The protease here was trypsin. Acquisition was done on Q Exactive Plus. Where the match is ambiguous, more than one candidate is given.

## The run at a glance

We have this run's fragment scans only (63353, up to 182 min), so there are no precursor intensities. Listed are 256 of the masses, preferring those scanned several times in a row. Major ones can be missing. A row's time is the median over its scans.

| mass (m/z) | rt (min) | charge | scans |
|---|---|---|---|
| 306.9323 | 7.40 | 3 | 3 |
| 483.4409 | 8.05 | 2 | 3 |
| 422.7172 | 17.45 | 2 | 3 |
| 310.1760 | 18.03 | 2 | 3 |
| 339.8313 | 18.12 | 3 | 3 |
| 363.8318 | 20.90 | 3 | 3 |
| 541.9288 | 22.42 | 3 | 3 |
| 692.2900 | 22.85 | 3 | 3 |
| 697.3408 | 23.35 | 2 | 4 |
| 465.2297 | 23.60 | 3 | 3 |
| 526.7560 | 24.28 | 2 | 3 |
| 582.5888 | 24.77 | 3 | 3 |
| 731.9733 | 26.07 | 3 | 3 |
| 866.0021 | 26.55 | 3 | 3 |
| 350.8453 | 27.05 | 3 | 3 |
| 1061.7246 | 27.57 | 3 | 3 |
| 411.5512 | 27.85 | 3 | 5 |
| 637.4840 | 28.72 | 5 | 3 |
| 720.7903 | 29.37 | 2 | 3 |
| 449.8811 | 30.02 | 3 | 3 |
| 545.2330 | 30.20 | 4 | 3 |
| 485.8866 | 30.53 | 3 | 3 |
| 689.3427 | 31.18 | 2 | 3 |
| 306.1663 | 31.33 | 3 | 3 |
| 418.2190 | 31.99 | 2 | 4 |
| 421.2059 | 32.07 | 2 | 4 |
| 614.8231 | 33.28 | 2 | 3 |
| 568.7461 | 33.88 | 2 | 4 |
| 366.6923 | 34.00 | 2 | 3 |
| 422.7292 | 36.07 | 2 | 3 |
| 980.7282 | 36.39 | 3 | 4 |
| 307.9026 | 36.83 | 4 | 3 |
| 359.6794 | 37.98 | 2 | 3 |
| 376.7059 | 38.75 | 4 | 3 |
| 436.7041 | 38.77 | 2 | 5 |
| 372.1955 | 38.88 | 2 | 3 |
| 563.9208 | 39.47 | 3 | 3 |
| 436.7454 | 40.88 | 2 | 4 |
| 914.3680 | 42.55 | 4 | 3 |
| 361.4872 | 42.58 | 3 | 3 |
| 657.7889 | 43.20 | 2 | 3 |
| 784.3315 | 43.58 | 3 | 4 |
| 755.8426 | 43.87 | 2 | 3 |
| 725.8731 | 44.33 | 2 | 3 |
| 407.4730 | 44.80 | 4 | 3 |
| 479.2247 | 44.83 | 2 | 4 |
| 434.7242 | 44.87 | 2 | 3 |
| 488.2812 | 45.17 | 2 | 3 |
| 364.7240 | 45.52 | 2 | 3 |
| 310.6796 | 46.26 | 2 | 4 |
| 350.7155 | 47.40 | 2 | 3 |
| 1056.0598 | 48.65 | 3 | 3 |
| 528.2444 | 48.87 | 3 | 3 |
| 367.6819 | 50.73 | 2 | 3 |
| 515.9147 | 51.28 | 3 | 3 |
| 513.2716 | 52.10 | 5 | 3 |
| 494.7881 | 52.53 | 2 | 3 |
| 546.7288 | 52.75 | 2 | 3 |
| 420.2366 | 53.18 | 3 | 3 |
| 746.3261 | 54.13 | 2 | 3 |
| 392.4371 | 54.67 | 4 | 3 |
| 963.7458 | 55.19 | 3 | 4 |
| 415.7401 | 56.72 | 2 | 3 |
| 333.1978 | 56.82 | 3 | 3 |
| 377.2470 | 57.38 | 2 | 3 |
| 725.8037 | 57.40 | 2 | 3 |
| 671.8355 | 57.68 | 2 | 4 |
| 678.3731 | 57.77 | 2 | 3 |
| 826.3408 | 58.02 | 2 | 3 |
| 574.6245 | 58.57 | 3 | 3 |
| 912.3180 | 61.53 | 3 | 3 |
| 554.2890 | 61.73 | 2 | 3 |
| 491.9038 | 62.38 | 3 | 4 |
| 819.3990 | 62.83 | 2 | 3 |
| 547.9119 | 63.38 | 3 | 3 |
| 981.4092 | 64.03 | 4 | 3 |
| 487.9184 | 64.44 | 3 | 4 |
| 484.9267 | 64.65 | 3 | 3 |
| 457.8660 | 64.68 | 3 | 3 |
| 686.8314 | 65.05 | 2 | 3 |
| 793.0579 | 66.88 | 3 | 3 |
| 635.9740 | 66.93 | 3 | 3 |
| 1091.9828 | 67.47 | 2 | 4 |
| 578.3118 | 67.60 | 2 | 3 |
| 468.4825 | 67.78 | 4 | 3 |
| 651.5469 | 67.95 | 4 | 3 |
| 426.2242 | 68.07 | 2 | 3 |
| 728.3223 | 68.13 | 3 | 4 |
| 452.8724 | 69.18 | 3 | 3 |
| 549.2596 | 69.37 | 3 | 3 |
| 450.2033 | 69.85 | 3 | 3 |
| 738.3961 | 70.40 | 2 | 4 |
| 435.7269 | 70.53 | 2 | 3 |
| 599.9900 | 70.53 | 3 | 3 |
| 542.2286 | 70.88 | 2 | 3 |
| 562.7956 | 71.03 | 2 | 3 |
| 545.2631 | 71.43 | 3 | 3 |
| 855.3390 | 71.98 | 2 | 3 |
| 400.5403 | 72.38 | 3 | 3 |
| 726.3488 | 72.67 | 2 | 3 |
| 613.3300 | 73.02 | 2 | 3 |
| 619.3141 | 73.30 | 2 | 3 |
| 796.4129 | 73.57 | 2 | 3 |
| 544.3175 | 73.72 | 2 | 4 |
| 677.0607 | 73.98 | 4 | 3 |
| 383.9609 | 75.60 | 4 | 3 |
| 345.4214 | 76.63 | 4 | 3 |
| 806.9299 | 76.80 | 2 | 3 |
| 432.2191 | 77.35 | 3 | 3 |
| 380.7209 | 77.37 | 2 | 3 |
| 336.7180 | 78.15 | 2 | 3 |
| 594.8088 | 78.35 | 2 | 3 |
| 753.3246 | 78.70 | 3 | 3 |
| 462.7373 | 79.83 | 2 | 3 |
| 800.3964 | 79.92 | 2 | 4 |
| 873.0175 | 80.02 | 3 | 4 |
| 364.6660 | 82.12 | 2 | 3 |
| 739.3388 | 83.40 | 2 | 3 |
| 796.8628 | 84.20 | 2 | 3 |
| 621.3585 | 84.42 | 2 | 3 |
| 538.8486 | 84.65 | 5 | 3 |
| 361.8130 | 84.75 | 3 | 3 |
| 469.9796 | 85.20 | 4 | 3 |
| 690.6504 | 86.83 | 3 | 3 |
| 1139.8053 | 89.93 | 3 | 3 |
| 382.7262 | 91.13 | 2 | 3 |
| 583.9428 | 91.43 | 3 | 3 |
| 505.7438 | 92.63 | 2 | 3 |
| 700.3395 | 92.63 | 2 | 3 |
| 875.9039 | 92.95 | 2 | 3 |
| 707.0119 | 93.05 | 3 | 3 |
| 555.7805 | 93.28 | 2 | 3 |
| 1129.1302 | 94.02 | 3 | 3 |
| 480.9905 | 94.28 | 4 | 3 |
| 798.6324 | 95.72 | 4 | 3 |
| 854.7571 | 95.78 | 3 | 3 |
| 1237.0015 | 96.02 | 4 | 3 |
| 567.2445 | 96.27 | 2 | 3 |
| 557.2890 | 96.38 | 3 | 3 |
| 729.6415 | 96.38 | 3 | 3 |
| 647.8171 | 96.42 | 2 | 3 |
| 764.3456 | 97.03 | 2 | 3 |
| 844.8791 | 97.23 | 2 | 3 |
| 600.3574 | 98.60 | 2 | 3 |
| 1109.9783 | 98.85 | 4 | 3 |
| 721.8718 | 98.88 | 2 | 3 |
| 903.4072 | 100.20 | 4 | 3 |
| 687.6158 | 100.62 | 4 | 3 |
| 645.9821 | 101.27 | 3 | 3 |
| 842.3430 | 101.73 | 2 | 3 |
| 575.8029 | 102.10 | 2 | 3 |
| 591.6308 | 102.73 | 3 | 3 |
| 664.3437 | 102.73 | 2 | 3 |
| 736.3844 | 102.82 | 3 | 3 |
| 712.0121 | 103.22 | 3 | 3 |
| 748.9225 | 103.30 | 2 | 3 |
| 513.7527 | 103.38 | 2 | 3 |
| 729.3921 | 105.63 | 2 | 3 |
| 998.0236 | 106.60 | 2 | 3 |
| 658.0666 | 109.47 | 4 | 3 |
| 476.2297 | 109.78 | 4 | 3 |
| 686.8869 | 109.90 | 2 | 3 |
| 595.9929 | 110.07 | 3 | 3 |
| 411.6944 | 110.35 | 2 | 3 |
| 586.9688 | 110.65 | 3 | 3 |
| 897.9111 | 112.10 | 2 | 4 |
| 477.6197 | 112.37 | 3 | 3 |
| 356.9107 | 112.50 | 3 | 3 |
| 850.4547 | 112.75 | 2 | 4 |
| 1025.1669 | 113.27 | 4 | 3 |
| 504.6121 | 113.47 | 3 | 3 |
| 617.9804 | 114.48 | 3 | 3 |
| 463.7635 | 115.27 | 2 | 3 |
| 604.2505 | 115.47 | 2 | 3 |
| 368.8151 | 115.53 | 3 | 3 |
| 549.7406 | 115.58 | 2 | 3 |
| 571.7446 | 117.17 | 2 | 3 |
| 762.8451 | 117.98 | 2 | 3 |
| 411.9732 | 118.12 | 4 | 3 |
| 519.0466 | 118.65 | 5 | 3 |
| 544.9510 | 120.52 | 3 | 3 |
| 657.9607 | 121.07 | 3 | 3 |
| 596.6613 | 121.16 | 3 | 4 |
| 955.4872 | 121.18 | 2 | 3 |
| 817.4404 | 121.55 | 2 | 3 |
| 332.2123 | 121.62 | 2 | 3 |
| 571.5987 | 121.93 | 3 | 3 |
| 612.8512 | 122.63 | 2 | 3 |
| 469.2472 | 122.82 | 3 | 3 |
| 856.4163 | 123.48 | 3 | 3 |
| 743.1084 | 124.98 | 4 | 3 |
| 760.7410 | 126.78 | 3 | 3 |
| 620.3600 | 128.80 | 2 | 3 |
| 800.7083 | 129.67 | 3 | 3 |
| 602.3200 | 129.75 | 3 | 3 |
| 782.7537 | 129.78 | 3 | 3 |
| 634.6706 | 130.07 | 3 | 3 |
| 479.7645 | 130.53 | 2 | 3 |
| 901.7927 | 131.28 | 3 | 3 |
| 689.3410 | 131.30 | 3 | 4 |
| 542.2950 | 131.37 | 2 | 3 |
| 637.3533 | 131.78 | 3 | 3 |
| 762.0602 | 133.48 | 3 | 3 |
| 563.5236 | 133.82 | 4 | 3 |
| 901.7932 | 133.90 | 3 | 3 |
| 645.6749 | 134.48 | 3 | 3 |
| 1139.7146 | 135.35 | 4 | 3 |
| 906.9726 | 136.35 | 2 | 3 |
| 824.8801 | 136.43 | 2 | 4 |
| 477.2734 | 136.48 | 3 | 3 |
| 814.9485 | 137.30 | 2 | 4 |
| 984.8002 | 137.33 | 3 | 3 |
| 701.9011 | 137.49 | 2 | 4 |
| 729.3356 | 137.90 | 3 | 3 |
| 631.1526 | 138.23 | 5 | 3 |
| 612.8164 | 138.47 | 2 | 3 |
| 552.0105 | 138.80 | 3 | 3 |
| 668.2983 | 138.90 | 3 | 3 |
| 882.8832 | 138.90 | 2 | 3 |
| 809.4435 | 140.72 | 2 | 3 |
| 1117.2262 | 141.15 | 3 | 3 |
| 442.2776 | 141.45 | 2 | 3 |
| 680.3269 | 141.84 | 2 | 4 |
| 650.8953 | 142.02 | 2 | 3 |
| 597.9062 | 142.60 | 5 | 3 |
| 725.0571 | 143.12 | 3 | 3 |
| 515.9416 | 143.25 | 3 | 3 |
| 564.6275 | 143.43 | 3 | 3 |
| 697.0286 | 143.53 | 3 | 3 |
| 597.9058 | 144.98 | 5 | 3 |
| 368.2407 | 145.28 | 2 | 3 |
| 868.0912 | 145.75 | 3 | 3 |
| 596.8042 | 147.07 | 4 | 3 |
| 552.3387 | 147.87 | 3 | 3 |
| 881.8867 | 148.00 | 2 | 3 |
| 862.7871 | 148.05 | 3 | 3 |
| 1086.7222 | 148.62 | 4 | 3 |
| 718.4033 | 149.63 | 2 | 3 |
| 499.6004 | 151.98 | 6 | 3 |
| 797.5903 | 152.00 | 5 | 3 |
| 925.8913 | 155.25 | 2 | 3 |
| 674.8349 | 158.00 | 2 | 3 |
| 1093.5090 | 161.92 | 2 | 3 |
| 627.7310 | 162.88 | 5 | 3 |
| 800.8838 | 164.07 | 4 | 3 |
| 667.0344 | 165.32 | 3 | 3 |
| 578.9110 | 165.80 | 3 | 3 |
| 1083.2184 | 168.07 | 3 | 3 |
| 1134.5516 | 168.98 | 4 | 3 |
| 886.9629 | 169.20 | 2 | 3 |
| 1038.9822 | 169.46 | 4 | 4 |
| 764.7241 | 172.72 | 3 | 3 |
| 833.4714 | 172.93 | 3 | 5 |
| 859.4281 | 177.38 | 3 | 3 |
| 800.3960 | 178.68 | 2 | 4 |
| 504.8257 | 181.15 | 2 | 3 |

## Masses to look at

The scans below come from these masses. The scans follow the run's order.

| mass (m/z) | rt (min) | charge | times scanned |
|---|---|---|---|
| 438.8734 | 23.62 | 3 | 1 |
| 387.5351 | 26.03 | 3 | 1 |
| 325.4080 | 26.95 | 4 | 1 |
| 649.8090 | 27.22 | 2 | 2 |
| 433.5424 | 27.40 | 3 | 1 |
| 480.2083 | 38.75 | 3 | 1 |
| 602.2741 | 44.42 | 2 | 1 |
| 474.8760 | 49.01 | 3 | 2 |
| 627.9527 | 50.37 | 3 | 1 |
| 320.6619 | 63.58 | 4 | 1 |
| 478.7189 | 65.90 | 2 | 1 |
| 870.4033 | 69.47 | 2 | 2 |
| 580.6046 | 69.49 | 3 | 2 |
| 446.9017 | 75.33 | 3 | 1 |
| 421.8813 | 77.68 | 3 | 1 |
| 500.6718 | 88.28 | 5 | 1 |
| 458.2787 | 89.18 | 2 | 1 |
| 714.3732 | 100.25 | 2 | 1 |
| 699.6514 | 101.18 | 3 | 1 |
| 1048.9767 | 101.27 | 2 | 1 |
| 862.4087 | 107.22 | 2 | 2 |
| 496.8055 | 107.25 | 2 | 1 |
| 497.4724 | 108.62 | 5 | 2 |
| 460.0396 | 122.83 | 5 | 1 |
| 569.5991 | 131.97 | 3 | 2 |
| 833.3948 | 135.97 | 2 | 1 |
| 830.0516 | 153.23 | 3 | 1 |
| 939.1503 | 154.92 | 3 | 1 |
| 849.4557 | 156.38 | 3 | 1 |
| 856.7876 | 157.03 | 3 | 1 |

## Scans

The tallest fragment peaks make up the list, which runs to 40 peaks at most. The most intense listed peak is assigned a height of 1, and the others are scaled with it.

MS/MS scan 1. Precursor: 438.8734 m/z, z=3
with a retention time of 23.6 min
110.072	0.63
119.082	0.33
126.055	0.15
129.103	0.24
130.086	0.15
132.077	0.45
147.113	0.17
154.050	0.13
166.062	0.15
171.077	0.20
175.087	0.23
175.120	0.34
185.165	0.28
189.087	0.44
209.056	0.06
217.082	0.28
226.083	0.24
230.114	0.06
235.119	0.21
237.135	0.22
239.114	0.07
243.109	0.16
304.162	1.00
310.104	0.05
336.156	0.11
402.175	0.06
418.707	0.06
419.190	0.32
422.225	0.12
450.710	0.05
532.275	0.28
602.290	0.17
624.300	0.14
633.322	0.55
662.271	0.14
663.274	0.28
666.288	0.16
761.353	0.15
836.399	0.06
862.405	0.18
Peaks accounted for: 110.072 imm(H) | 129.103 y1-H2O | 130.086 y1-NH3 | 147.113 y1 | 189.087 a2 | 217.082 b2 | 422.225 y4 | 624.300 y5 | 761.353 y6 | 862.405 y7
First choice: SEVHTHW[+15.9949]SSTK, highly likely, 90%

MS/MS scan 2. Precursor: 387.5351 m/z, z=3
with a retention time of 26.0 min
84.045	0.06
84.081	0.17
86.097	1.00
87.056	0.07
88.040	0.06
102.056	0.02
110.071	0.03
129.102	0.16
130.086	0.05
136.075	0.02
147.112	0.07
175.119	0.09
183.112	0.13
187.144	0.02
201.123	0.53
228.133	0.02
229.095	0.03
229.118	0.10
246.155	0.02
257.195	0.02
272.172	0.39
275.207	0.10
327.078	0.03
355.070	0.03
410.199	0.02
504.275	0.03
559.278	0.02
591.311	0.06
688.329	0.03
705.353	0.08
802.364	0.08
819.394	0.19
Peaks accounted for: 84.081 imm(K-NH3) | 86.097 imm(L/I) | 87.056 imm(N) | 88.040 imm(D) | 129.102 y1-H2O | 130.086 y1-NH3 | 147.112 y1 | 201.123 a2 | 228.133 internal IN | 229.095 internal NN | 229.118 b2 | 257.195 y2-H2O | 275.207 y2 | 410.199 y7^2 | 504.275 y4 | 591.311 y5 | 688.329 y6-NH3 | 705.353 y6 | 802.364 y7-NH3 | 819.394 y7
First choice: LDINNSNDKK, almost certain, 99%

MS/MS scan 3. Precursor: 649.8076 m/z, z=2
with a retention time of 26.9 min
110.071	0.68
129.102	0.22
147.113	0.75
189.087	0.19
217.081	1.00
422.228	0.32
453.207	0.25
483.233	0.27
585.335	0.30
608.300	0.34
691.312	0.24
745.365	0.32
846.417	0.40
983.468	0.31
Relative to scan 1, this peptide measures about 16.00 Da lighter. Shared peaks include scan 1's b2, y1 and y4. Moved by the same mass: that scan's y5 to 608.300, y6 to 745.365, y7 to 846.417.
Peaks accounted for: 110.071 imm(H) | 129.102 y1-H2O | 147.113 y1 | 189.087 a2 | 217.081 b2 | 422.228 y4 | 453.207 b4 | 483.233 y8-H2O^2 | 608.300 y5 | 691.312 b6 | 745.365 y6 | 846.417 y7 | 983.468 y8
First choice: SEVHTHWSSTK, almost certain, 99%

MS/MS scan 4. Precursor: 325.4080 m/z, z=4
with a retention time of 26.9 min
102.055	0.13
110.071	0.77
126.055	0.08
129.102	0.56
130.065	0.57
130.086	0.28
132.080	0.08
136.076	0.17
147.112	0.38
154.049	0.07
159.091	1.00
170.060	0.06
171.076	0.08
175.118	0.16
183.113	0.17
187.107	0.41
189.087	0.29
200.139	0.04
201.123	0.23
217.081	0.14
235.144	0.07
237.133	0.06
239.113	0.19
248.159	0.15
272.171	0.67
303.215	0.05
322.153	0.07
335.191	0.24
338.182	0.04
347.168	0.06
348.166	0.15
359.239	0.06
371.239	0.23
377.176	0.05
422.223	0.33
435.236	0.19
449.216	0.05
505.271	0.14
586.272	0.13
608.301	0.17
The same neutral mass as scan 3, in a different charge state and at about the same time. Recurring here: that scan's b2, y1, y4 and y5.
Peaks accounted for: 102.055 imm(E) | 110.071 imm(H) | 129.102 y1-H2O | 130.086 y1-NH3 | 147.112 y1 | 159.091 imm(W) | 189.087 a2 | 217.081 b2 | 237.133 internal VH | 239.113 internal HT | 248.159 y2 | 335.191 y3 | 338.182 internal VHT | 422.223 y4 | 608.301 y5
First choice: SEVHTHWSSTK, almost certain, 99%

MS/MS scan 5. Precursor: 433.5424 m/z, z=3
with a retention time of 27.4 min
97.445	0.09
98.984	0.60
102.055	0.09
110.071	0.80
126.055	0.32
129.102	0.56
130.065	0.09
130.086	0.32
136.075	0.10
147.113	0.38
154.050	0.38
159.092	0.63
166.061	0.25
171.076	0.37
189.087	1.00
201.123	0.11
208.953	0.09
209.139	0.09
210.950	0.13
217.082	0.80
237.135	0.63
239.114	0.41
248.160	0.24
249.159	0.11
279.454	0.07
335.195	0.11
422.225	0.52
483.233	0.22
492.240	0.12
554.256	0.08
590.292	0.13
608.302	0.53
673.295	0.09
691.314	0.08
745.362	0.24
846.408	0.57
Same neutral mass as scan 4, in a different charge state and at about the same time. Recurring here: that scan's b2, y1, y2, y3, y4 and y5.
Peaks accounted for: 102.055 imm(E) | 110.071 imm(H) | 129.102 y1-H2O | 130.086 y1-NH3 | 147.113 y1 | 159.092 y3-H2O^2 | 189.087 a2 | 209.139 internal VH-CO | 217.082 b2 | 237.135 internal VH | 239.114 internal HT | 248.160 y2 | 335.195 y3 | 422.225 y4 | 483.233 y8-H2O^2 | 492.240 y8^2 | 554.256 b5 | 590.292 y5-H2O | 608.302 y5 | 691.314 b6 | 745.362 y6 | 846.408 y7
First choice: SEVHTHWSSTK, almost certain, 99%

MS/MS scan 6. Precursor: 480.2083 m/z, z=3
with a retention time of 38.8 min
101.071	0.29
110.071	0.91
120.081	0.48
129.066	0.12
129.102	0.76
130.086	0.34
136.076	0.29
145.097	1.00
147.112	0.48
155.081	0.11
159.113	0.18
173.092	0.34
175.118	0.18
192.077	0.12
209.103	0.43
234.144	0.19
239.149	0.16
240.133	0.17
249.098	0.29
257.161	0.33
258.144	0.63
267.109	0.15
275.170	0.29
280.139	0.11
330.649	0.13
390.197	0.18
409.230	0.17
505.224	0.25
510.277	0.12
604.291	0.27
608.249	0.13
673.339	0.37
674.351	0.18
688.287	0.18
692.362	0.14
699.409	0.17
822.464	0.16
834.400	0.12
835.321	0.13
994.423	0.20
Peaks accounted for: 101.071 imm(Q) | 110.071 imm(H) | 120.081 imm(F) | 129.102 y1-H2O | 130.086 y1-NH3 | 145.097 a2 | 147.112 y1 | 155.081 b2-H2O | 173.092 b2 | 209.103 internal AH | 257.161 y2-H2O | 258.144 y2-NH3 | 275.170 y2 | 280.139 internal AAH | 390.197 y3 | 505.224 y4 | 604.291 y5 | 688.287 b6 | 834.400 y7-CH4SO | 835.321 b7 | 994.423 y8-CH4SO
First choice: TAAHC[+57.0215]FM[+15.9949]VDDQK, almost certain, 99%

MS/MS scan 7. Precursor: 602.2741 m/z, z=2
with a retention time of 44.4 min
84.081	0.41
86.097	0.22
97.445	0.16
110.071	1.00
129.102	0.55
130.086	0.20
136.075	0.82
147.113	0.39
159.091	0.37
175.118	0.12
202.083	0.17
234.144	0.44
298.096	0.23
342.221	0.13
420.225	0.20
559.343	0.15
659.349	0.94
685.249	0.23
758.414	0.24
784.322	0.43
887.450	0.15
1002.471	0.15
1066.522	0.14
Peaks accounted for: 84.081 imm(K-NH3) | 110.071 imm(H) | 129.102 y1-H2O | 130.086 y1-NH3 | 147.113 y1 | 159.091 imm(W) | 234.144 y2 | 298.096 b2 | 420.225 y3 | 685.249 b5 | 784.322 b6
First choice: HC[+57.0215]QQMVWSK, almost certain, 99%

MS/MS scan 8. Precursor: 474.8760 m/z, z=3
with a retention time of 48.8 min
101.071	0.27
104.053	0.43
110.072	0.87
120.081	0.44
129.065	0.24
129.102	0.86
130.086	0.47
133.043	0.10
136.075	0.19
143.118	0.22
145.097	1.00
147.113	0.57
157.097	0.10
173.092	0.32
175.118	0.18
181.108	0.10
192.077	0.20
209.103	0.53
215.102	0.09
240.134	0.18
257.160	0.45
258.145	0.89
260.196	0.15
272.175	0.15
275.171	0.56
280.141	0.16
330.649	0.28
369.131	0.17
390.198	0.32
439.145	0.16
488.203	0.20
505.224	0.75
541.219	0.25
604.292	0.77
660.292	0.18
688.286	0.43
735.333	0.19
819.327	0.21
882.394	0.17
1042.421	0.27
Relative to scan 6, the neutral mass is about 16.00 Da lighter. Recurring here: that scan's b2, b6, y1, y2, y3, y4 and y5. Shifted by that mass: scan 6's b7 to 819.327.
Peaks accounted for: 101.071 imm(Q) | 104.053 imm(M) | 110.072 imm(H) | 120.081 imm(F) | 129.102 y1-H2O | 130.086 y1-NH3 | 133.043 imm(C(cam)) | 145.097 a2 | 147.113 y1 | 173.092 b2 | 181.108 internal AH-CO | 209.103 internal AH | 215.102 internal VD | 257.160 y2-H2O | 258.145 y2-NH3 | 275.171 y2 | 280.141 internal AAH | 369.131 internal AHC[+57.0215] | 390.198 y3 | 439.145 internal C[+57.0215]FM | 488.203 y4-NH3 | 505.224 y4 | 541.219 b5 | 604.292 y5 | 660.292 a6 | 688.286 b6 | 735.333 y6 | 819.327 b7 | 882.394 y7
First choice: TAAHC[+57.0215]FMVDDQK, almost certain, 99%

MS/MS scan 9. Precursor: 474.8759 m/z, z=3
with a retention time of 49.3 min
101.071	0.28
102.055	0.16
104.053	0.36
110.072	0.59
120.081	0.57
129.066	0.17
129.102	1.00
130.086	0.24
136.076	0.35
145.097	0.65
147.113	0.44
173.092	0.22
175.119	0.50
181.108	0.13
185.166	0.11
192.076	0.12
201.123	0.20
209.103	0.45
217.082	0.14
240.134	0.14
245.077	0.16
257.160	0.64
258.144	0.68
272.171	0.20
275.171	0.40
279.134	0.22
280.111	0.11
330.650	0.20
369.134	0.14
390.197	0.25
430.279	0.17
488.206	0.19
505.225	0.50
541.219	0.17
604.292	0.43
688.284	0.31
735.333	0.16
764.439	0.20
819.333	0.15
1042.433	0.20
Same precursor as scan 8. The peaks in common include that scan's b6, b7, y1, y2, y3, y4, y5 and y6.
Peaks accounted for: 101.071 imm(Q) | 104.053 imm(M) | 110.072 imm(H) | 120.081 imm(F) | 129.102 y1-H2O | 130.086 y1-NH3 | 145.097 a2 | 147.113 y1 | 173.092 b2 | 181.108 internal AH-CO | 209.103 internal AH | 257.160 y2-H2O | 258.144 y2-NH3 | 275.171 y2 | 369.134 internal AHC[+57.0215] | 390.197 y3 | 505.225 y4 | 541.219 b5 | 604.292 y5 | 688.284 b6 | 735.333 y6 | 819.333 b7 | 1042.433 y8
First choice: TAAHC[+57.0215]FMVDDQK, almost certain, 99%

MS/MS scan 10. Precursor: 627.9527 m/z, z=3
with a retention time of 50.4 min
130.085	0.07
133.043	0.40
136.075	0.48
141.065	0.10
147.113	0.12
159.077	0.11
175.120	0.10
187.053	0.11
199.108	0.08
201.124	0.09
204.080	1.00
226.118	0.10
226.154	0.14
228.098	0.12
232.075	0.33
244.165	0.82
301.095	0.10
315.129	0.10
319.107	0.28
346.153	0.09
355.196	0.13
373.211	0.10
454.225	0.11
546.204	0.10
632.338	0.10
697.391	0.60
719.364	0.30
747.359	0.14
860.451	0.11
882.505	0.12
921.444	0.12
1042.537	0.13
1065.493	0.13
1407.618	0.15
Peaks accounted for: 130.085 y1-NH3 | 133.043 a1 | 141.065 internal AS-H2O | 147.113 y1 | 159.077 internal AS | 204.080 a2 | 226.118 internal PQ | 226.154 y2-H2O | 232.075 b2 | 244.165 y2 | 301.095 b3-H2O | 319.107 b3 | 346.153 internal C[+57.0215]GK | 355.196 y3-H2O | 373.211 y3 | 546.204 b6-H2O | 697.391 y6 | 882.505 y8 | 1042.537 y9
First choice: C[+57.0215]ASASSFEC[+57.0215]GKPQVEPK, almost certain, 99%

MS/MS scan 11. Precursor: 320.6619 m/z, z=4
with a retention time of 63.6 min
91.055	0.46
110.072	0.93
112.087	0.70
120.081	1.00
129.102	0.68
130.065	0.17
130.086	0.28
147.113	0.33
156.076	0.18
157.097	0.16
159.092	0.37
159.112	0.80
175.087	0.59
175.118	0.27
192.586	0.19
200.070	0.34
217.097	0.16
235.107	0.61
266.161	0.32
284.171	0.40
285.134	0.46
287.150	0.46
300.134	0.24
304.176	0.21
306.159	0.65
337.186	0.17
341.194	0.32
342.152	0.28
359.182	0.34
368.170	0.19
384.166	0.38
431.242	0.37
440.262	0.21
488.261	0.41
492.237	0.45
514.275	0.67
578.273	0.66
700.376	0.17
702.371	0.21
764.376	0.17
Peaks accounted for: 110.072 imm(H) | 112.087 imm(R-NH3) | 120.081 imm(F) | 129.102 y1-H2O | 130.086 y1-NH3 | 147.113 y1 | 235.107 a2 | 266.161 y2-H2O | 284.171 y2 | 341.194 internal RPS | 431.242 y3 | 440.262 internal RPSV | 488.261 internal FRPS | 514.275 y4-CH4SO | 578.273 y4 | 700.376 y6-CH4SO | 764.376 y6
First choice: DFRPSVM[+15.9949]FHK, almost certain, 99%

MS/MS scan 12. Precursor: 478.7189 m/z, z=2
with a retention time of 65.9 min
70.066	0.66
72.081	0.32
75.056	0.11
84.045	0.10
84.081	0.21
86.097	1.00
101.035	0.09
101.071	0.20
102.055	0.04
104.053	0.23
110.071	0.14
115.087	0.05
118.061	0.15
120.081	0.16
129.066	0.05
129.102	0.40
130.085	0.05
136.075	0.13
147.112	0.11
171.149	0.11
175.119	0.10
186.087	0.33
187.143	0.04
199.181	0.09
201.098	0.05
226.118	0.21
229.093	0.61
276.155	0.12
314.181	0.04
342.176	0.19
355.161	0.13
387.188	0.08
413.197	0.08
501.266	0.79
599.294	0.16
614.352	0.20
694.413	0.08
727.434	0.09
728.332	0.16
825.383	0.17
Peaks accounted for: 70.066 imm(P) | 84.045 imm(E-H2O) | 102.055 imm(E) | 104.053 imm(M) | 120.081 imm(F) | 136.075 imm(Y) | 175.119 y1 | 413.197 y6^2 | 599.294 y4 | 728.332 y5 | 825.383 y6
First choice: MPEFYNR, more likely than not, 80%

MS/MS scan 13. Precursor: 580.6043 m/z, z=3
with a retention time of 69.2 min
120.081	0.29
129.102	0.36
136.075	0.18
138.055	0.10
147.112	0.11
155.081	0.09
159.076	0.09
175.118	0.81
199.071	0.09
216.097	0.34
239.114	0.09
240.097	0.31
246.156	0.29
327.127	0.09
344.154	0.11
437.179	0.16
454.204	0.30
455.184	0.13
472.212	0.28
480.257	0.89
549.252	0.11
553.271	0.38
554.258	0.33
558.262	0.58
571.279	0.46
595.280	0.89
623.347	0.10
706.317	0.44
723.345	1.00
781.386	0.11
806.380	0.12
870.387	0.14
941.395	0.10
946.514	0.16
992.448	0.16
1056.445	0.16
Peaks accounted for: 120.081 imm(F) | 175.118 y1 | 216.097 internal QS | 239.114 b2-H2O | 240.097 b2-NH3 | 246.156 y2 | 327.127 b3-NH3 | 344.154 b3 | 454.204 b4-H2O | 455.184 b4-NH3 | 472.212 b4 | 480.257 y4 | 553.271 b5-H2O | 554.258 b5-NH3 | 571.279 b5 | 595.280 y5 | 706.317 y6-NH3 | 723.345 y6 | 781.386 b7-H2O | 806.380 y14^2 | 870.387 y7 | 992.448 y9-CH4SO | 1056.445 y9
First choice: QQSQVLDAM[+15.9949]QDSFAR, almost certain, 99%

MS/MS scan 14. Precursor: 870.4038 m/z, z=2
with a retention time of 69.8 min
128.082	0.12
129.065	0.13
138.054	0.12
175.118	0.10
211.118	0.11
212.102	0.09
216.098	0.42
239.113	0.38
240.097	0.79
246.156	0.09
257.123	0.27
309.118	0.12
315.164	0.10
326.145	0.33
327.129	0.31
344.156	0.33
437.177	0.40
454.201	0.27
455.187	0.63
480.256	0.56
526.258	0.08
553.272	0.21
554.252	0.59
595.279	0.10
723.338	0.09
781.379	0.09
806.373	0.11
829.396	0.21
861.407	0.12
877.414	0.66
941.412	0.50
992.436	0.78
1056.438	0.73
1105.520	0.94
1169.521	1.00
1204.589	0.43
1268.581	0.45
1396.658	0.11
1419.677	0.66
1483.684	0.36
Same neutral mass as scan 13, at another charge. Shared peaks include that scan's b3, y1, y2, y4, y5, y6, y9 and y14^2.
Peaks accounted for: 175.118 y1 | 216.098 internal QS | 239.113 b2-H2O | 240.097 b2-NH3 | 246.156 y2 | 257.123 b2 | 315.164 internal SQV | 326.145 b3-H2O | 327.129 b3-NH3 | 344.156 b3 | 454.201 b4-H2O | 455.187 b4-NH3 | 480.256 y4 | 553.272 b5-H2O | 554.252 b5-NH3 | 595.279 y5 | 723.338 y6 | 781.379 b7-H2O | 806.373 y14^2 | 861.407 p-H2O^2 | 877.414 y8-CH4SO | 941.412 y8 | 992.436 y9-CH4SO | 1056.438 y9 | 1105.520 y10-CH4SO | 1169.521 y10 | 1204.589 y11-CH4SO | 1268.581 y11 | 1396.658 y12 | 1419.677 y13-CH4SO | 1483.684 y13
First choice: QQSQVLDAM[+15.9949]QDSFAR, almost certain, 99%

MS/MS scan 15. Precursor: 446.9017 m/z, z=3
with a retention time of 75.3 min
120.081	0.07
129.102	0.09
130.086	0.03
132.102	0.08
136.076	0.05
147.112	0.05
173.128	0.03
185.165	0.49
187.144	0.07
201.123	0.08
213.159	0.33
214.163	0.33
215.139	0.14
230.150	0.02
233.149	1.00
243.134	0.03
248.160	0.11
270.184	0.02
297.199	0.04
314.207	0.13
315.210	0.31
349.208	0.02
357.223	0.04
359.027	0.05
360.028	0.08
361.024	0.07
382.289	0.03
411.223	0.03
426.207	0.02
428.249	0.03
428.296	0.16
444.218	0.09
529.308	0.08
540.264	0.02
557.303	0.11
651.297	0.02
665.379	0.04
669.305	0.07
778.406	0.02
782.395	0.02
Peaks accounted for: 129.102 y1-H2O | 130.086 y1-NH3 | 136.076 imm(Y) | 147.112 y1 | 230.150 y2-H2O | 248.160 y2 | 411.223 y3 | 426.207 b4-H2O | 444.218 b4 | 529.308 a5 | 540.264 y4 | 557.303 b5 | 651.297 y5-H2O | 669.305 y5 | 782.395 y6
First choice: RAESLIEEYTK, highly likely, 90%

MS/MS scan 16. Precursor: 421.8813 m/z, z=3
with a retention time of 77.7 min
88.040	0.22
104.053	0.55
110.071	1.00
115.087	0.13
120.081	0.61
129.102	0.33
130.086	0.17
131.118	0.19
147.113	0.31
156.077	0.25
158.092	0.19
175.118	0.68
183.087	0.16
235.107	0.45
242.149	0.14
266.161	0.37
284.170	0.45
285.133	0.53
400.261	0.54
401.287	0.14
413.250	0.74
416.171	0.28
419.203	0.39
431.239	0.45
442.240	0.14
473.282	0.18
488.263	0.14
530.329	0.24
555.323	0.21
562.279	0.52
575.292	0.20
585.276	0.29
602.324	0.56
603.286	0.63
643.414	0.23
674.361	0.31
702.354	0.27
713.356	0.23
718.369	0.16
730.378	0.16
Relative to scan 11, the neutral mass is about 16.00 Da lighter. Shared peaks include that scan's y1, y2 and y3. Shifted by that mass: scan 11's y4 to 562.279.
Peaks accounted for: 88.040 a1 | 104.053 imm(M) | 110.071 imm(H) | 120.081 imm(F) | 129.102 y1-H2O | 130.086 y1-NH3 | 147.113 y1 | 235.107 a2 | 266.161 y2-H2O | 284.170 y2 | 285.133 internal FH | 416.171 internal MFH | 419.203 b3 | 431.239 y3 | 488.263 internal FRPS | 562.279 y4 | 575.292 a5 | 585.276 b5-H2O | 603.286 b5 | 674.361 a6 | 702.354 b6
First choice: DFRPSVMFHK, almost certain, 99%

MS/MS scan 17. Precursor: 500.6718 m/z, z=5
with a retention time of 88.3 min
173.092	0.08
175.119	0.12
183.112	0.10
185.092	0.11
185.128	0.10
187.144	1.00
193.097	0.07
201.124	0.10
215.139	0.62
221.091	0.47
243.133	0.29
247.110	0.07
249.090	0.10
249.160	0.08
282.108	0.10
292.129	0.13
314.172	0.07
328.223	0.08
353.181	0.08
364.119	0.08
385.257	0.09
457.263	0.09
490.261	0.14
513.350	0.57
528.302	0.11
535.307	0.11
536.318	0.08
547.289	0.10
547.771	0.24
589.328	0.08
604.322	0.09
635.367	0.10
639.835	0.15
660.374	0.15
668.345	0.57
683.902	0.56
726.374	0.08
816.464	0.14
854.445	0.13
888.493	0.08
Peaks accounted for: 175.119 y1 | 185.128 internal AL | 187.144 a2 | 215.139 b2 | 243.133 internal IE | 249.090 internal TM[+15.9949] | 314.172 internal IEA | 328.223 b3 | 364.119 internal DTM[+15.9949] | 385.257 y3 | 457.263 b4 | 513.350 y4 | 528.302 b5 | 683.902 y11^2 | 888.493 y7
First choice: TLIEALDTM[+15.9949]EPPKRPYDKPLR, almost certain, 99%

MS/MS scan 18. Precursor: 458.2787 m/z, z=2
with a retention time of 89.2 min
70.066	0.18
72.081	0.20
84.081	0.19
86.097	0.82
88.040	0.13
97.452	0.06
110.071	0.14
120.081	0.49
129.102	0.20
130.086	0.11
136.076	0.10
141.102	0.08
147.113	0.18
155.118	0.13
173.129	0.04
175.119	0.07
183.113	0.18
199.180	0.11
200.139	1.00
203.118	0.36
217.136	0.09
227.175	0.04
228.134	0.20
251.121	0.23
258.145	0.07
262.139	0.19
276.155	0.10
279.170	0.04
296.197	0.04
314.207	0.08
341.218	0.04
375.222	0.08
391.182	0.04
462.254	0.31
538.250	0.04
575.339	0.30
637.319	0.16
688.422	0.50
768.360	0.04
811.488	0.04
Peaks accounted for: 84.081 imm(K-NH3) | 86.097 imm(L/I) | 88.040 imm(D) | 129.102 y1-H2O | 130.086 y1-NH3 | 147.113 y1 | 199.180 internal II-CO | 200.139 a2 | 227.175 internal II | 228.134 b2 | 262.139 y2 | 279.170 y5-H2O^2 | 296.197 internal IIS-H2O | 314.207 internal IIS | 341.218 b3 | 375.222 y3 | 462.254 y4 | 575.339 y5 | 688.422 y6
First choice: NIIISLDK, almost certain, 99%

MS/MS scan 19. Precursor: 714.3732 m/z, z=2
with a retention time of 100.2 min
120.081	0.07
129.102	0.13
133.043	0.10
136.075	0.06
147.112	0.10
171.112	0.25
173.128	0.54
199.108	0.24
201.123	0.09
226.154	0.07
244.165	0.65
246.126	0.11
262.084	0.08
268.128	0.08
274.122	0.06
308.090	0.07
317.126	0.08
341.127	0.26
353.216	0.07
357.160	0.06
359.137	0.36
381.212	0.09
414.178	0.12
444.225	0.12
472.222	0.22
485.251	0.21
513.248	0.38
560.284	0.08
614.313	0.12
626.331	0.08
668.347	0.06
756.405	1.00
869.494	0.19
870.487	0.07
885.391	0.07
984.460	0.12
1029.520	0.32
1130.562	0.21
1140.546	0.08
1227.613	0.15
Peaks accounted for: 129.102 y1-H2O | 133.043 imm(C(cam)) | 147.112 y1 | 171.112 internal PT-CO | 173.128 a2 | 199.108 internal PT | 201.123 b2 | 226.154 y2-H2O | 244.165 y2 | 246.126 internal C[+57.0215]L-CO | 262.084 internal TC[+57.0215] | 274.122 internal C[+57.0215]L | 317.126 internal VC[+57.0215]G | 341.127 internal PTC[+57.0215]-H2O | 357.160 internal PVC[+57.0215] | 359.137 internal PTC[+57.0215] | 381.212 b4-H2O | 414.178 internal PVC[+57.0215]G | 472.222 internal LPTC[+57.0215] | 513.248 internal PVC[+57.0215]GV | 560.284 y5 | 614.313 y11^2 | 756.405 y7 | 869.494 y8 | 1029.520 y9 | 1130.562 y10 | 1227.613 y11
First choice: SLPTC[+57.0215]LPVC[+57.0215]GVPK, almost certain, 99%

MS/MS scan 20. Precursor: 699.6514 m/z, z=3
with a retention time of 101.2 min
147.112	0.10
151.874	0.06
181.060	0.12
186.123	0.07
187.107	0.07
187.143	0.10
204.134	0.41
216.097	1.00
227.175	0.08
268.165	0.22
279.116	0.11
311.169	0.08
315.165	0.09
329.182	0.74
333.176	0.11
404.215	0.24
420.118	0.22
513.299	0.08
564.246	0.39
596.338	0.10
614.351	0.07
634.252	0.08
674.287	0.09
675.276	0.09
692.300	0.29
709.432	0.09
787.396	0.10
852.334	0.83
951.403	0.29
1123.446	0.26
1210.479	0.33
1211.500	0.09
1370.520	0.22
Peaks accounted for: 147.112 y1 | 186.123 y2-H2O | 187.107 y2-NH3 | 204.134 y2 | 216.097 b2 | 227.175 internal LL | 311.169 b3-H2O | 315.165 y3-H2O | 329.182 b3 | 333.176 y3 | 404.215 y4 | 420.118 internal C[+57.0215]SGD | 513.299 b5 | 564.246 y5 | 596.338 b6-H2O | 614.351 b6 | 674.287 y6-H2O | 675.276 y6-NH3 | 692.300 y6 | 709.432 b7-H2O | 852.334 y7 | 951.403 y8 | 1123.446 y10 | 1210.479 y11 | 1370.520 y12
First choice: SQLLATLC[+57.0215]SGDVC[+57.0215]QC[+57.0215]AEGK, almost certain, 99%

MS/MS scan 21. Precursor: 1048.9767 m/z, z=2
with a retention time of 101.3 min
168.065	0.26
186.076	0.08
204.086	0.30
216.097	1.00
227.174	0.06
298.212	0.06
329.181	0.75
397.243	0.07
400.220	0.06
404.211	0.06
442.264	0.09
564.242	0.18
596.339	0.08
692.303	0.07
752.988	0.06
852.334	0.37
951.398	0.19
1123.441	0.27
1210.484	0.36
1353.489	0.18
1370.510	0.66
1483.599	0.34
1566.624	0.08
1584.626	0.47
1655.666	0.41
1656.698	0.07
The same neutral mass as scan 20, in a different charge state and at about the same time. The peaks in common include scan 20's y4, y5, y6, y7, y8, y10, y11 and y12.
Peaks accounted for: 216.097 b2 | 227.174 internal LL | 298.212 internal LLA | 329.181 b3 | 404.211 y4 | 442.264 b4 | 564.242 y5 | 596.339 b6-H2O | 692.303 y6 | 852.334 y7 | 951.398 y8 | 1123.441 y10 | 1210.484 y11 | 1353.489 y12-NH3 | 1370.510 y12 | 1483.599 y13 | 1566.624 y14-H2O | 1584.626 y14 | 1655.666 y15
First choice: SQLLATLC[+57.0215]SGDVC[+57.0215]QC[+57.0215]AEGK, almost certain, 99%

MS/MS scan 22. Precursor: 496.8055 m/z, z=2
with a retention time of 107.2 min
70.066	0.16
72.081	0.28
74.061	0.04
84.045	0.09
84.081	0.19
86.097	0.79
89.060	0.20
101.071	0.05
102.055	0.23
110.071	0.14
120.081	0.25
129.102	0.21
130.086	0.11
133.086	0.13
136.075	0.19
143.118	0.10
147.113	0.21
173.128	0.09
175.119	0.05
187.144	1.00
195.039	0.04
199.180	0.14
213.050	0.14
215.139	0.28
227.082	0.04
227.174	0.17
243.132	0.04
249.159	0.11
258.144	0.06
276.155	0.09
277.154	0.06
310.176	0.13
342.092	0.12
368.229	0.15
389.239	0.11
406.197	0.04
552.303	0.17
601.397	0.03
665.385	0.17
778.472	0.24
Peaks accounted for: 74.061 a1 | 84.045 imm(E-H2O) | 84.081 imm(K-NH3) | 86.097 imm(L/I) | 102.055 imm(E) | 129.102 y1-H2O | 130.086 y1-NH3 | 136.075 imm(Y) | 147.113 y1 | 187.144 a2 | 199.180 internal LI-CO | 215.139 b2 | 227.174 internal LI | 243.132 internal LE | 249.159 internal IY-CO | 258.144 y2-H2O | 276.155 y2 | 277.154 internal IY | 389.239 y3 | 406.197 internal YLE | 552.303 y4 | 665.385 y5 | 778.472 y6
First choice: TLIIYLEK, almost certain, 99%

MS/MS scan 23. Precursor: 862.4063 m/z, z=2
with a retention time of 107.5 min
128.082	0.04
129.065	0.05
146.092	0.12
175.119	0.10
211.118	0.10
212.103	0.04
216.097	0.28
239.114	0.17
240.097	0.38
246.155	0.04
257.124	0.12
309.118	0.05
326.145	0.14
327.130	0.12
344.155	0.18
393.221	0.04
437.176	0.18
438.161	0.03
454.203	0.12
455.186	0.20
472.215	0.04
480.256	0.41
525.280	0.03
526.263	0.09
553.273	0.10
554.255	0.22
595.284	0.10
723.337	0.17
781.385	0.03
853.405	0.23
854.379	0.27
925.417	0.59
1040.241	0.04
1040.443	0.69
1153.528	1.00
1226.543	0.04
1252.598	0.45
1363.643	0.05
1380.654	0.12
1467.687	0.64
Compared with scan 13, this peptide measures about 15.99 Da lighter. The peaks in common include that scan's b3, b4, y1, y2, y4, y5 and y6. Shifted by that mass: scan 13's y7 to 854.379, y9 to 1040.443.
Peaks accounted for: 175.119 y1 | 216.097 internal QS | 239.114 b2-H2O | 240.097 b2-NH3 | 246.155 y2 | 257.124 b2 | 326.145 b3-H2O | 327.130 b3-NH3 | 344.155 b3 | 393.221 y3 | 454.203 b4-H2O | 455.186 b4-NH3 | 472.215 b4 | 480.256 y4 | 553.273 b5-H2O | 554.255 b5-NH3 | 595.284 y5 | 723.337 y6 | 781.385 b7-H2O | 853.405 p-H2O^2 | 854.379 y7 | 925.417 y8 | 1040.443 y9 | 1153.528 y10 | 1226.543 b11-H2O | 1252.598 y11 | 1380.654 y12 | 1467.687 y13
First choice: QQSQVLDAMQDSFAR, almost certain, 99%

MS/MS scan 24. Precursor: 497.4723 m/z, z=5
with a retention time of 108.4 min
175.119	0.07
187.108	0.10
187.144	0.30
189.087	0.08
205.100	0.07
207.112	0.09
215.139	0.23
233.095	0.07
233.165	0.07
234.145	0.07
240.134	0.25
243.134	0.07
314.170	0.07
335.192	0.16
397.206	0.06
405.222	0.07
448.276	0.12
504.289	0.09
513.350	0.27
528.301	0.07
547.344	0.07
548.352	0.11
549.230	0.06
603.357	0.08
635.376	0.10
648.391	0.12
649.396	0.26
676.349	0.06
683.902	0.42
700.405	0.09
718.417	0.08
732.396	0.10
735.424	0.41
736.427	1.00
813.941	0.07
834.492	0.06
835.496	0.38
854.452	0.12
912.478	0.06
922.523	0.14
Relative to scan 17, the neutral mass is about 16.00 Da lighter. The peaks in common include that scan's b2, b5, y1, y4 and y11^2.
Peaks accounted for: 175.119 y1 | 187.144 a2 | 215.139 b2 | 314.170 internal IEA | 513.350 y4 | 528.301 b5 | 635.376 y10^2 | 683.902 y11^2 | 813.941 y13^2
First choice: TLIEALDTMEPPKRPYDKPLR, highly likely, 90%

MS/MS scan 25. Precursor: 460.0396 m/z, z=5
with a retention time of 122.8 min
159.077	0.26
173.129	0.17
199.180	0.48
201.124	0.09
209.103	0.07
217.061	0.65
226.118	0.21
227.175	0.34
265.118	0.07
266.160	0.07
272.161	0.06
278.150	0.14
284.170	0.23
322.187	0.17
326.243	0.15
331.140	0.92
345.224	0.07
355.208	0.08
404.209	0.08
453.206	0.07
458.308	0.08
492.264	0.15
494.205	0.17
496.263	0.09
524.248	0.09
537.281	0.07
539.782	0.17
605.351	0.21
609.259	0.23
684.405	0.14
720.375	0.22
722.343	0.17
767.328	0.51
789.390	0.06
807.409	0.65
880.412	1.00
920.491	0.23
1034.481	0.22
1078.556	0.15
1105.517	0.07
Peaks accounted for: 159.077 b2 | 173.129 internal LS-CO | 201.124 internal LS | 209.103 internal HA | 226.118 internal PGA | 266.160 y2-H2O | 272.161 internal ALS | 284.170 y2 | 322.187 internal LHA | 355.208 y3 | 404.209 y7^2 | 453.206 internal SDLH | 492.264 y4 | 496.263 y9^2 | 537.281 b6 | 539.782 y10^2 | 605.351 y5 | 720.375 y6 | 767.328 b8 | 789.390 y7-H2O | 807.409 y7 | 880.412 b9 | 920.491 y8 | 1034.481 b11 | 1078.556 y10 | 1105.517 b12
First choice: SAAGHLDDLPGALSALSDLHAHK, almost certain, 99%

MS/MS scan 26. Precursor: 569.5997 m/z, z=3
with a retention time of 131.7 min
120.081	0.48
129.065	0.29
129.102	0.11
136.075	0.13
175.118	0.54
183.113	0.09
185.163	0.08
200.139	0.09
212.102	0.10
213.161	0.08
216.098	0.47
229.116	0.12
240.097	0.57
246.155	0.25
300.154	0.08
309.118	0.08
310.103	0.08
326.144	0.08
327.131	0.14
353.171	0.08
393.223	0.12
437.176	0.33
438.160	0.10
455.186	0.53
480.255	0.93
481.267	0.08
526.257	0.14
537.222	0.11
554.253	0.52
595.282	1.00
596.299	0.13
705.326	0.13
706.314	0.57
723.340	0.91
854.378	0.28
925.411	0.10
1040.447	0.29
Compared with scan 23, the neutral mass is about 17.02 Da lighter. Recurring here: that scan's y2, y3, y4, y5, y6, y7, y8 and y9. Shifted by that mass: that scan's b2 to 240.097, b3 to 327.131, b4 to 455.186.
Peaks accounted for: 120.081 imm(F) | 175.118 y1 | 185.163 internal VL-CO | 212.102 a2 | 213.161 internal VL | 216.098 internal QS | 229.116 internal LD | 240.097 b2 | 246.155 y2 | 300.154 internal LDA | 309.118 b3-H2O | 310.103 b3-NH3 | 327.131 b3 | 353.171 y6-H2O^2 | 393.223 y3 | 437.176 b4-H2O | 438.160 b4-NH3 | 455.186 b4 | 480.255 y4 | 526.257 a5 | 554.253 b5 | 595.282 y5 | 705.326 y6-H2O | 706.314 y6-NH3 | 723.340 y6 | 854.378 y7 | 925.411 y8 | 1040.447 y9
First choice: [-17.0265]-QQSQVLDAMQDSFAR, almost certain, 99%

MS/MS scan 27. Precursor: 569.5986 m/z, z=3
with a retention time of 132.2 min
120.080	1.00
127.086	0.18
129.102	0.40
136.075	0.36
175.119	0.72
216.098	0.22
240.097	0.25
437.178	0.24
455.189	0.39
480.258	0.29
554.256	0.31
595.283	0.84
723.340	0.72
The same precursor as scan 26. The peaks in common include that scan's b2, b4, b5, y1, y4, y5 and y6.
Peaks accounted for: 120.080 imm(F) | 175.119 y1 | 216.098 internal QS | 240.097 b2 | 437.178 b4-H2O | 455.189 b4 | 480.258 y4 | 554.256 b5 | 595.283 y5 | 723.340 y6
First choice: [-17.0265]-QQSQVLDAMQDSFAR, almost certain, 99%

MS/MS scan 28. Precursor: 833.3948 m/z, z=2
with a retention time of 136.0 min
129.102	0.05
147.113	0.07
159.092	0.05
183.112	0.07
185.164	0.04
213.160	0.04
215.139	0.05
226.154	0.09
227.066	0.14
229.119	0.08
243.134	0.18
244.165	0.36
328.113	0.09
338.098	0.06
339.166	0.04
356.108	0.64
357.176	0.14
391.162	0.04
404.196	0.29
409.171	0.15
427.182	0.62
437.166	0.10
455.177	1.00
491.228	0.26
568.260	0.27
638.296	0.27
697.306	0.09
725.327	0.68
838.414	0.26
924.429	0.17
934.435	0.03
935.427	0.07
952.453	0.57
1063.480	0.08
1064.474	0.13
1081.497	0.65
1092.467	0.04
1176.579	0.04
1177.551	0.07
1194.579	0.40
Peaks accounted for: 129.102 y1-H2O | 147.113 y1 | 185.164 internal VL-CO | 213.160 internal VL | 215.139 internal LE-CO | 226.154 y2-H2O | 227.066 b2-NH3 | 229.119 internal EV | 243.134 internal LE | 244.165 y2 | 339.166 internal LEN-H2O | 356.108 b3-NH3 | 357.176 internal LEN | 404.196 y3 | 455.177 b4-NH3 | 491.228 y4 | 568.260 b5-NH3 | 638.296 y5 | 697.306 b6-NH3 | 725.327 y6 | 838.414 y7 | 924.429 b8-NH3 | 934.435 y8-H2O | 935.427 y8-NH3 | 952.453 y8 | 1063.480 y9-H2O | 1064.474 y9-NH3 | 1081.497 y9 | 1176.579 y10-H2O | 1177.551 y10-NH3 | 1194.579 y10
First choice: QDEVLENLSFSC[+57.0215]PK, almost certain, 99%

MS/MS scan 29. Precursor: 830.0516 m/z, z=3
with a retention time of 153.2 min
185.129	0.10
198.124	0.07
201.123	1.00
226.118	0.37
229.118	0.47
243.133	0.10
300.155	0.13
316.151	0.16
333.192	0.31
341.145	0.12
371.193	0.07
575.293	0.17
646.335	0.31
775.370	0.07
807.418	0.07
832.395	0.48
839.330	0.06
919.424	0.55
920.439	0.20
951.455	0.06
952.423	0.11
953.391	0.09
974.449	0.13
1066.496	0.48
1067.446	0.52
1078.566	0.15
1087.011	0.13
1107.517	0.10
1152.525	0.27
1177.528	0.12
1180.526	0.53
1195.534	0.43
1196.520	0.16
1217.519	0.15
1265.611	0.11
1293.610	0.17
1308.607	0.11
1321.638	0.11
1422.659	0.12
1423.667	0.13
Peaks accounted for: 198.124 internal PQ-CO | 201.123 a2 | 226.118 internal PQ | 229.118 b2 | 243.133 internal IE | 316.151 b3 | 333.192 y2 | 575.293 y4 | 646.335 y5 | 775.370 y6 | 832.395 y7 | 919.424 y8 | 953.391 b8 | 974.449 y16^2 | 1066.496 y9 | 1067.446 b9 | 1087.011 y18^2 | 1152.525 a10 | 1177.528 y10-H2O | 1180.526 b10 | 1195.534 y10 | 1265.611 a11 | 1293.610 b11 | 1308.607 y11 | 1422.659 b12 | 1423.667 b12 isotope
First choice: DLSPQDQFNLIEFSGEANQWK with a sodium ion in place of a proton (+21.982 Da); the site is not settled, highly likely, 90%

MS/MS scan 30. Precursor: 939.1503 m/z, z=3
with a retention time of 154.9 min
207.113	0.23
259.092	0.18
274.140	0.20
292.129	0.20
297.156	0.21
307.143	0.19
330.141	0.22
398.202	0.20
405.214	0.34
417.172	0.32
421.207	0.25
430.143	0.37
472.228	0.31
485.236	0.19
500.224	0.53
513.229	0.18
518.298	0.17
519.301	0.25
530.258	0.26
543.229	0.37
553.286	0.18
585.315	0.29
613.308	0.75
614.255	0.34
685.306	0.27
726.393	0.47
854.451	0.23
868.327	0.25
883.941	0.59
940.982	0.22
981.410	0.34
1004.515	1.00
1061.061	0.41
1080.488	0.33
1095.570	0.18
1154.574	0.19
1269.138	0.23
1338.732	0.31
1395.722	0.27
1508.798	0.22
Peaks accounted for: 207.113 a2 | 330.141 internal TGNG | 472.228 a4 | 500.224 b4 | 585.315 a5 | 613.308 b5 | 726.393 b6 | 854.451 b7 | 883.941 b15^2 | 1004.515 b17^2 | 1061.061 b18^2 | 1095.570 b19-H2O^2 | 1269.138 b23^2 | 1338.732 b11
First choice: SFQHLLQTLNRPDSELQLSTGNGLF, highly likely, 90%

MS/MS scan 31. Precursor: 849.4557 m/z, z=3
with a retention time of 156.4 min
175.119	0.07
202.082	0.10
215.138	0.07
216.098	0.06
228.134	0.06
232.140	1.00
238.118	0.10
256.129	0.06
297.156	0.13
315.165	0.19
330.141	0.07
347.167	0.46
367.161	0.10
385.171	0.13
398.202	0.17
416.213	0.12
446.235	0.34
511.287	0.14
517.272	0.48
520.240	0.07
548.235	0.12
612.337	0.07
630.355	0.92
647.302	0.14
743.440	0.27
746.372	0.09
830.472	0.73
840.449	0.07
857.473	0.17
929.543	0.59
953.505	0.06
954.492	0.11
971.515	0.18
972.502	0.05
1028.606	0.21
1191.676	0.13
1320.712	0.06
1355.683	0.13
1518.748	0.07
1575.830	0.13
Peaks accounted for: 175.119 y1 | 202.082 b2 | 215.138 internal IT | 216.098 internal TN | 228.134 internal NL | 232.140 y2 | 238.118 internal PGT-H2O | 256.129 internal PGT | 297.156 b3-H2O | 315.165 b3 | 330.141 y3-NH3 | 347.167 y3 | 385.171 internal PGTE | 398.202 b4-H2O | 416.213 b4 | 446.235 y4 | 511.287 b5-H2O | 517.272 y5 | 548.235 internal PGTEY | 612.337 b6-H2O | 647.302 internal PGTEYV | 743.440 y7 | 830.472 y8 | 840.449 b8-NH3 | 857.473 b8 | 929.543 y9 | 953.505 b9-H2O | 954.492 b9-NH3 | 971.515 b9 | 1028.606 y10 | 1191.676 y11 | 1320.712 y12 | 1355.683 b13 | 1518.748 b14 | 1575.830 y15
First choice: NSITLTNLNPGTEYVVSIIAVN[+0.9840]GR, almost certain, 99%

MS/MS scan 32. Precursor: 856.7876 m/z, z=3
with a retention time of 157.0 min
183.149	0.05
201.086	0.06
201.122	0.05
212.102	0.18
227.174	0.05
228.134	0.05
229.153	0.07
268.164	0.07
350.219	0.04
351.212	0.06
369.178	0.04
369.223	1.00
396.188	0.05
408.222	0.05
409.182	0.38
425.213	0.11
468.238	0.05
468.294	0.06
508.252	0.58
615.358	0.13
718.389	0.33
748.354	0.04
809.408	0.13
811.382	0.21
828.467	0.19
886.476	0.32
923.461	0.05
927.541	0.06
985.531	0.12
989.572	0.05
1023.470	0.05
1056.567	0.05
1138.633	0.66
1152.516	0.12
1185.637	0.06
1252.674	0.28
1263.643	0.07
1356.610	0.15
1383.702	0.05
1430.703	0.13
Peaks accounted for: 201.086 internal AE | 212.102 internal NP | 268.164 internal PAV | 350.219 internal LHV | 351.212 y3-H2O | 369.223 y3 | 408.222 b7^2 | 409.182 b3 | 425.213 internal NPNV | 468.294 y4 | 508.252 b4 | 615.358 y5 | 718.389 b6 | 828.467 y7 | 886.476 b8 | 927.541 y8 | 985.531 b9 | 1056.567 b10 | 1138.633 y10 | 1185.637 b11 | 1252.674 y11 | 1383.702 y12 | 1430.703 b13
First choice: [+43.0058]-DLHVPIPAVAEMNPNVNVFVPPR, more likely than not, 80%

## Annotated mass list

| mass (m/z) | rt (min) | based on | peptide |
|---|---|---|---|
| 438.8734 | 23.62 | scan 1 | SEVHTHW[+15.9949]SSTK |
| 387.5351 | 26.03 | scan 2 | LDINNSNDKK |
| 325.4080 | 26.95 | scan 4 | SEVHTHWSSTK |
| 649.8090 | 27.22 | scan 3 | SEVHTHWSSTK |
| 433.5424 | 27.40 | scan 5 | SEVHTHWSSTK |
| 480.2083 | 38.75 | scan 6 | TAAHC[+57.0215]FM[+15.9949]VDDQK |
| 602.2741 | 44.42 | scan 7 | HC[+57.0215]QQMVWSK |
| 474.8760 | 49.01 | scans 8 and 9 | TAAHC[+57.0215]FMVDDQK |
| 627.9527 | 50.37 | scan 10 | C[+57.0215]ASASSFEC[+57.0215]GKPQVEPK |
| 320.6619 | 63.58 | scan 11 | DFRPSVM[+15.9949]FHK |
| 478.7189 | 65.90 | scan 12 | MPEFYNR (uncertain) |
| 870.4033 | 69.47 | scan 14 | QQSQVLDAM[+15.9949]QDSFAR |
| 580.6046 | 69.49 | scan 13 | QQSQVLDAM[+15.9949]QDSFAR |
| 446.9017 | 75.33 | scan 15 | RAESLIEEYTK |
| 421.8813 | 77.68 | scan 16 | DFRPSVMFHK |
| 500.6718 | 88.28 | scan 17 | TLIEALDTM[+15.9949]EPPKRPYDKPLR |
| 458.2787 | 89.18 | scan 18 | NIIISLDK |
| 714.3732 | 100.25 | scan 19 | SLPTC[+57.0215]LPVC[+57.0215]GVPK |
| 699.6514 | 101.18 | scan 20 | SQLLATLC[+57.0215]SGDVC[+57.0215]QC[+57.0215]AEGK |
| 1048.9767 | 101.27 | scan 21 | SQLLATLC[+57.0215]SGDVC[+57.0215]QC[+57.0215]AEGK |
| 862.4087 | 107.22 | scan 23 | QQSQVLDAMQDSFAR |
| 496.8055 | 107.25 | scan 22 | TLIIYLEK |
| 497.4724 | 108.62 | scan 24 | TLIEALDTMEPPKRPYDKPLR |
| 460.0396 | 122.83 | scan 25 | SAAGHLDDLPGALSALSDLHAHK |
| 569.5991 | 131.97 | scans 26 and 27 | [-17.0265]-QQSQVLDAMQDSFAR |
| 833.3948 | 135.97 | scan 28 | QDEVLENLSFSC[+57.0215]PK |
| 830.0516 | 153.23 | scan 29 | DLSPQDQFNLIEFSGEANQWK and a sodium ion in place of a proton (+21.982 Da), position not fixed by the fragments |
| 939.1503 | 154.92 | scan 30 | SFQHLLQTLNRPDSELQLSTGNGLF |
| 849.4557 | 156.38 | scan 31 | NSITLTNLNPGTEYVVSIIAVN[+0.9840]GR |
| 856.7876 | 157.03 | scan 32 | [+43.0058]-DLHVPIPAVAEMNPNVNVFVPPR (uncertain) |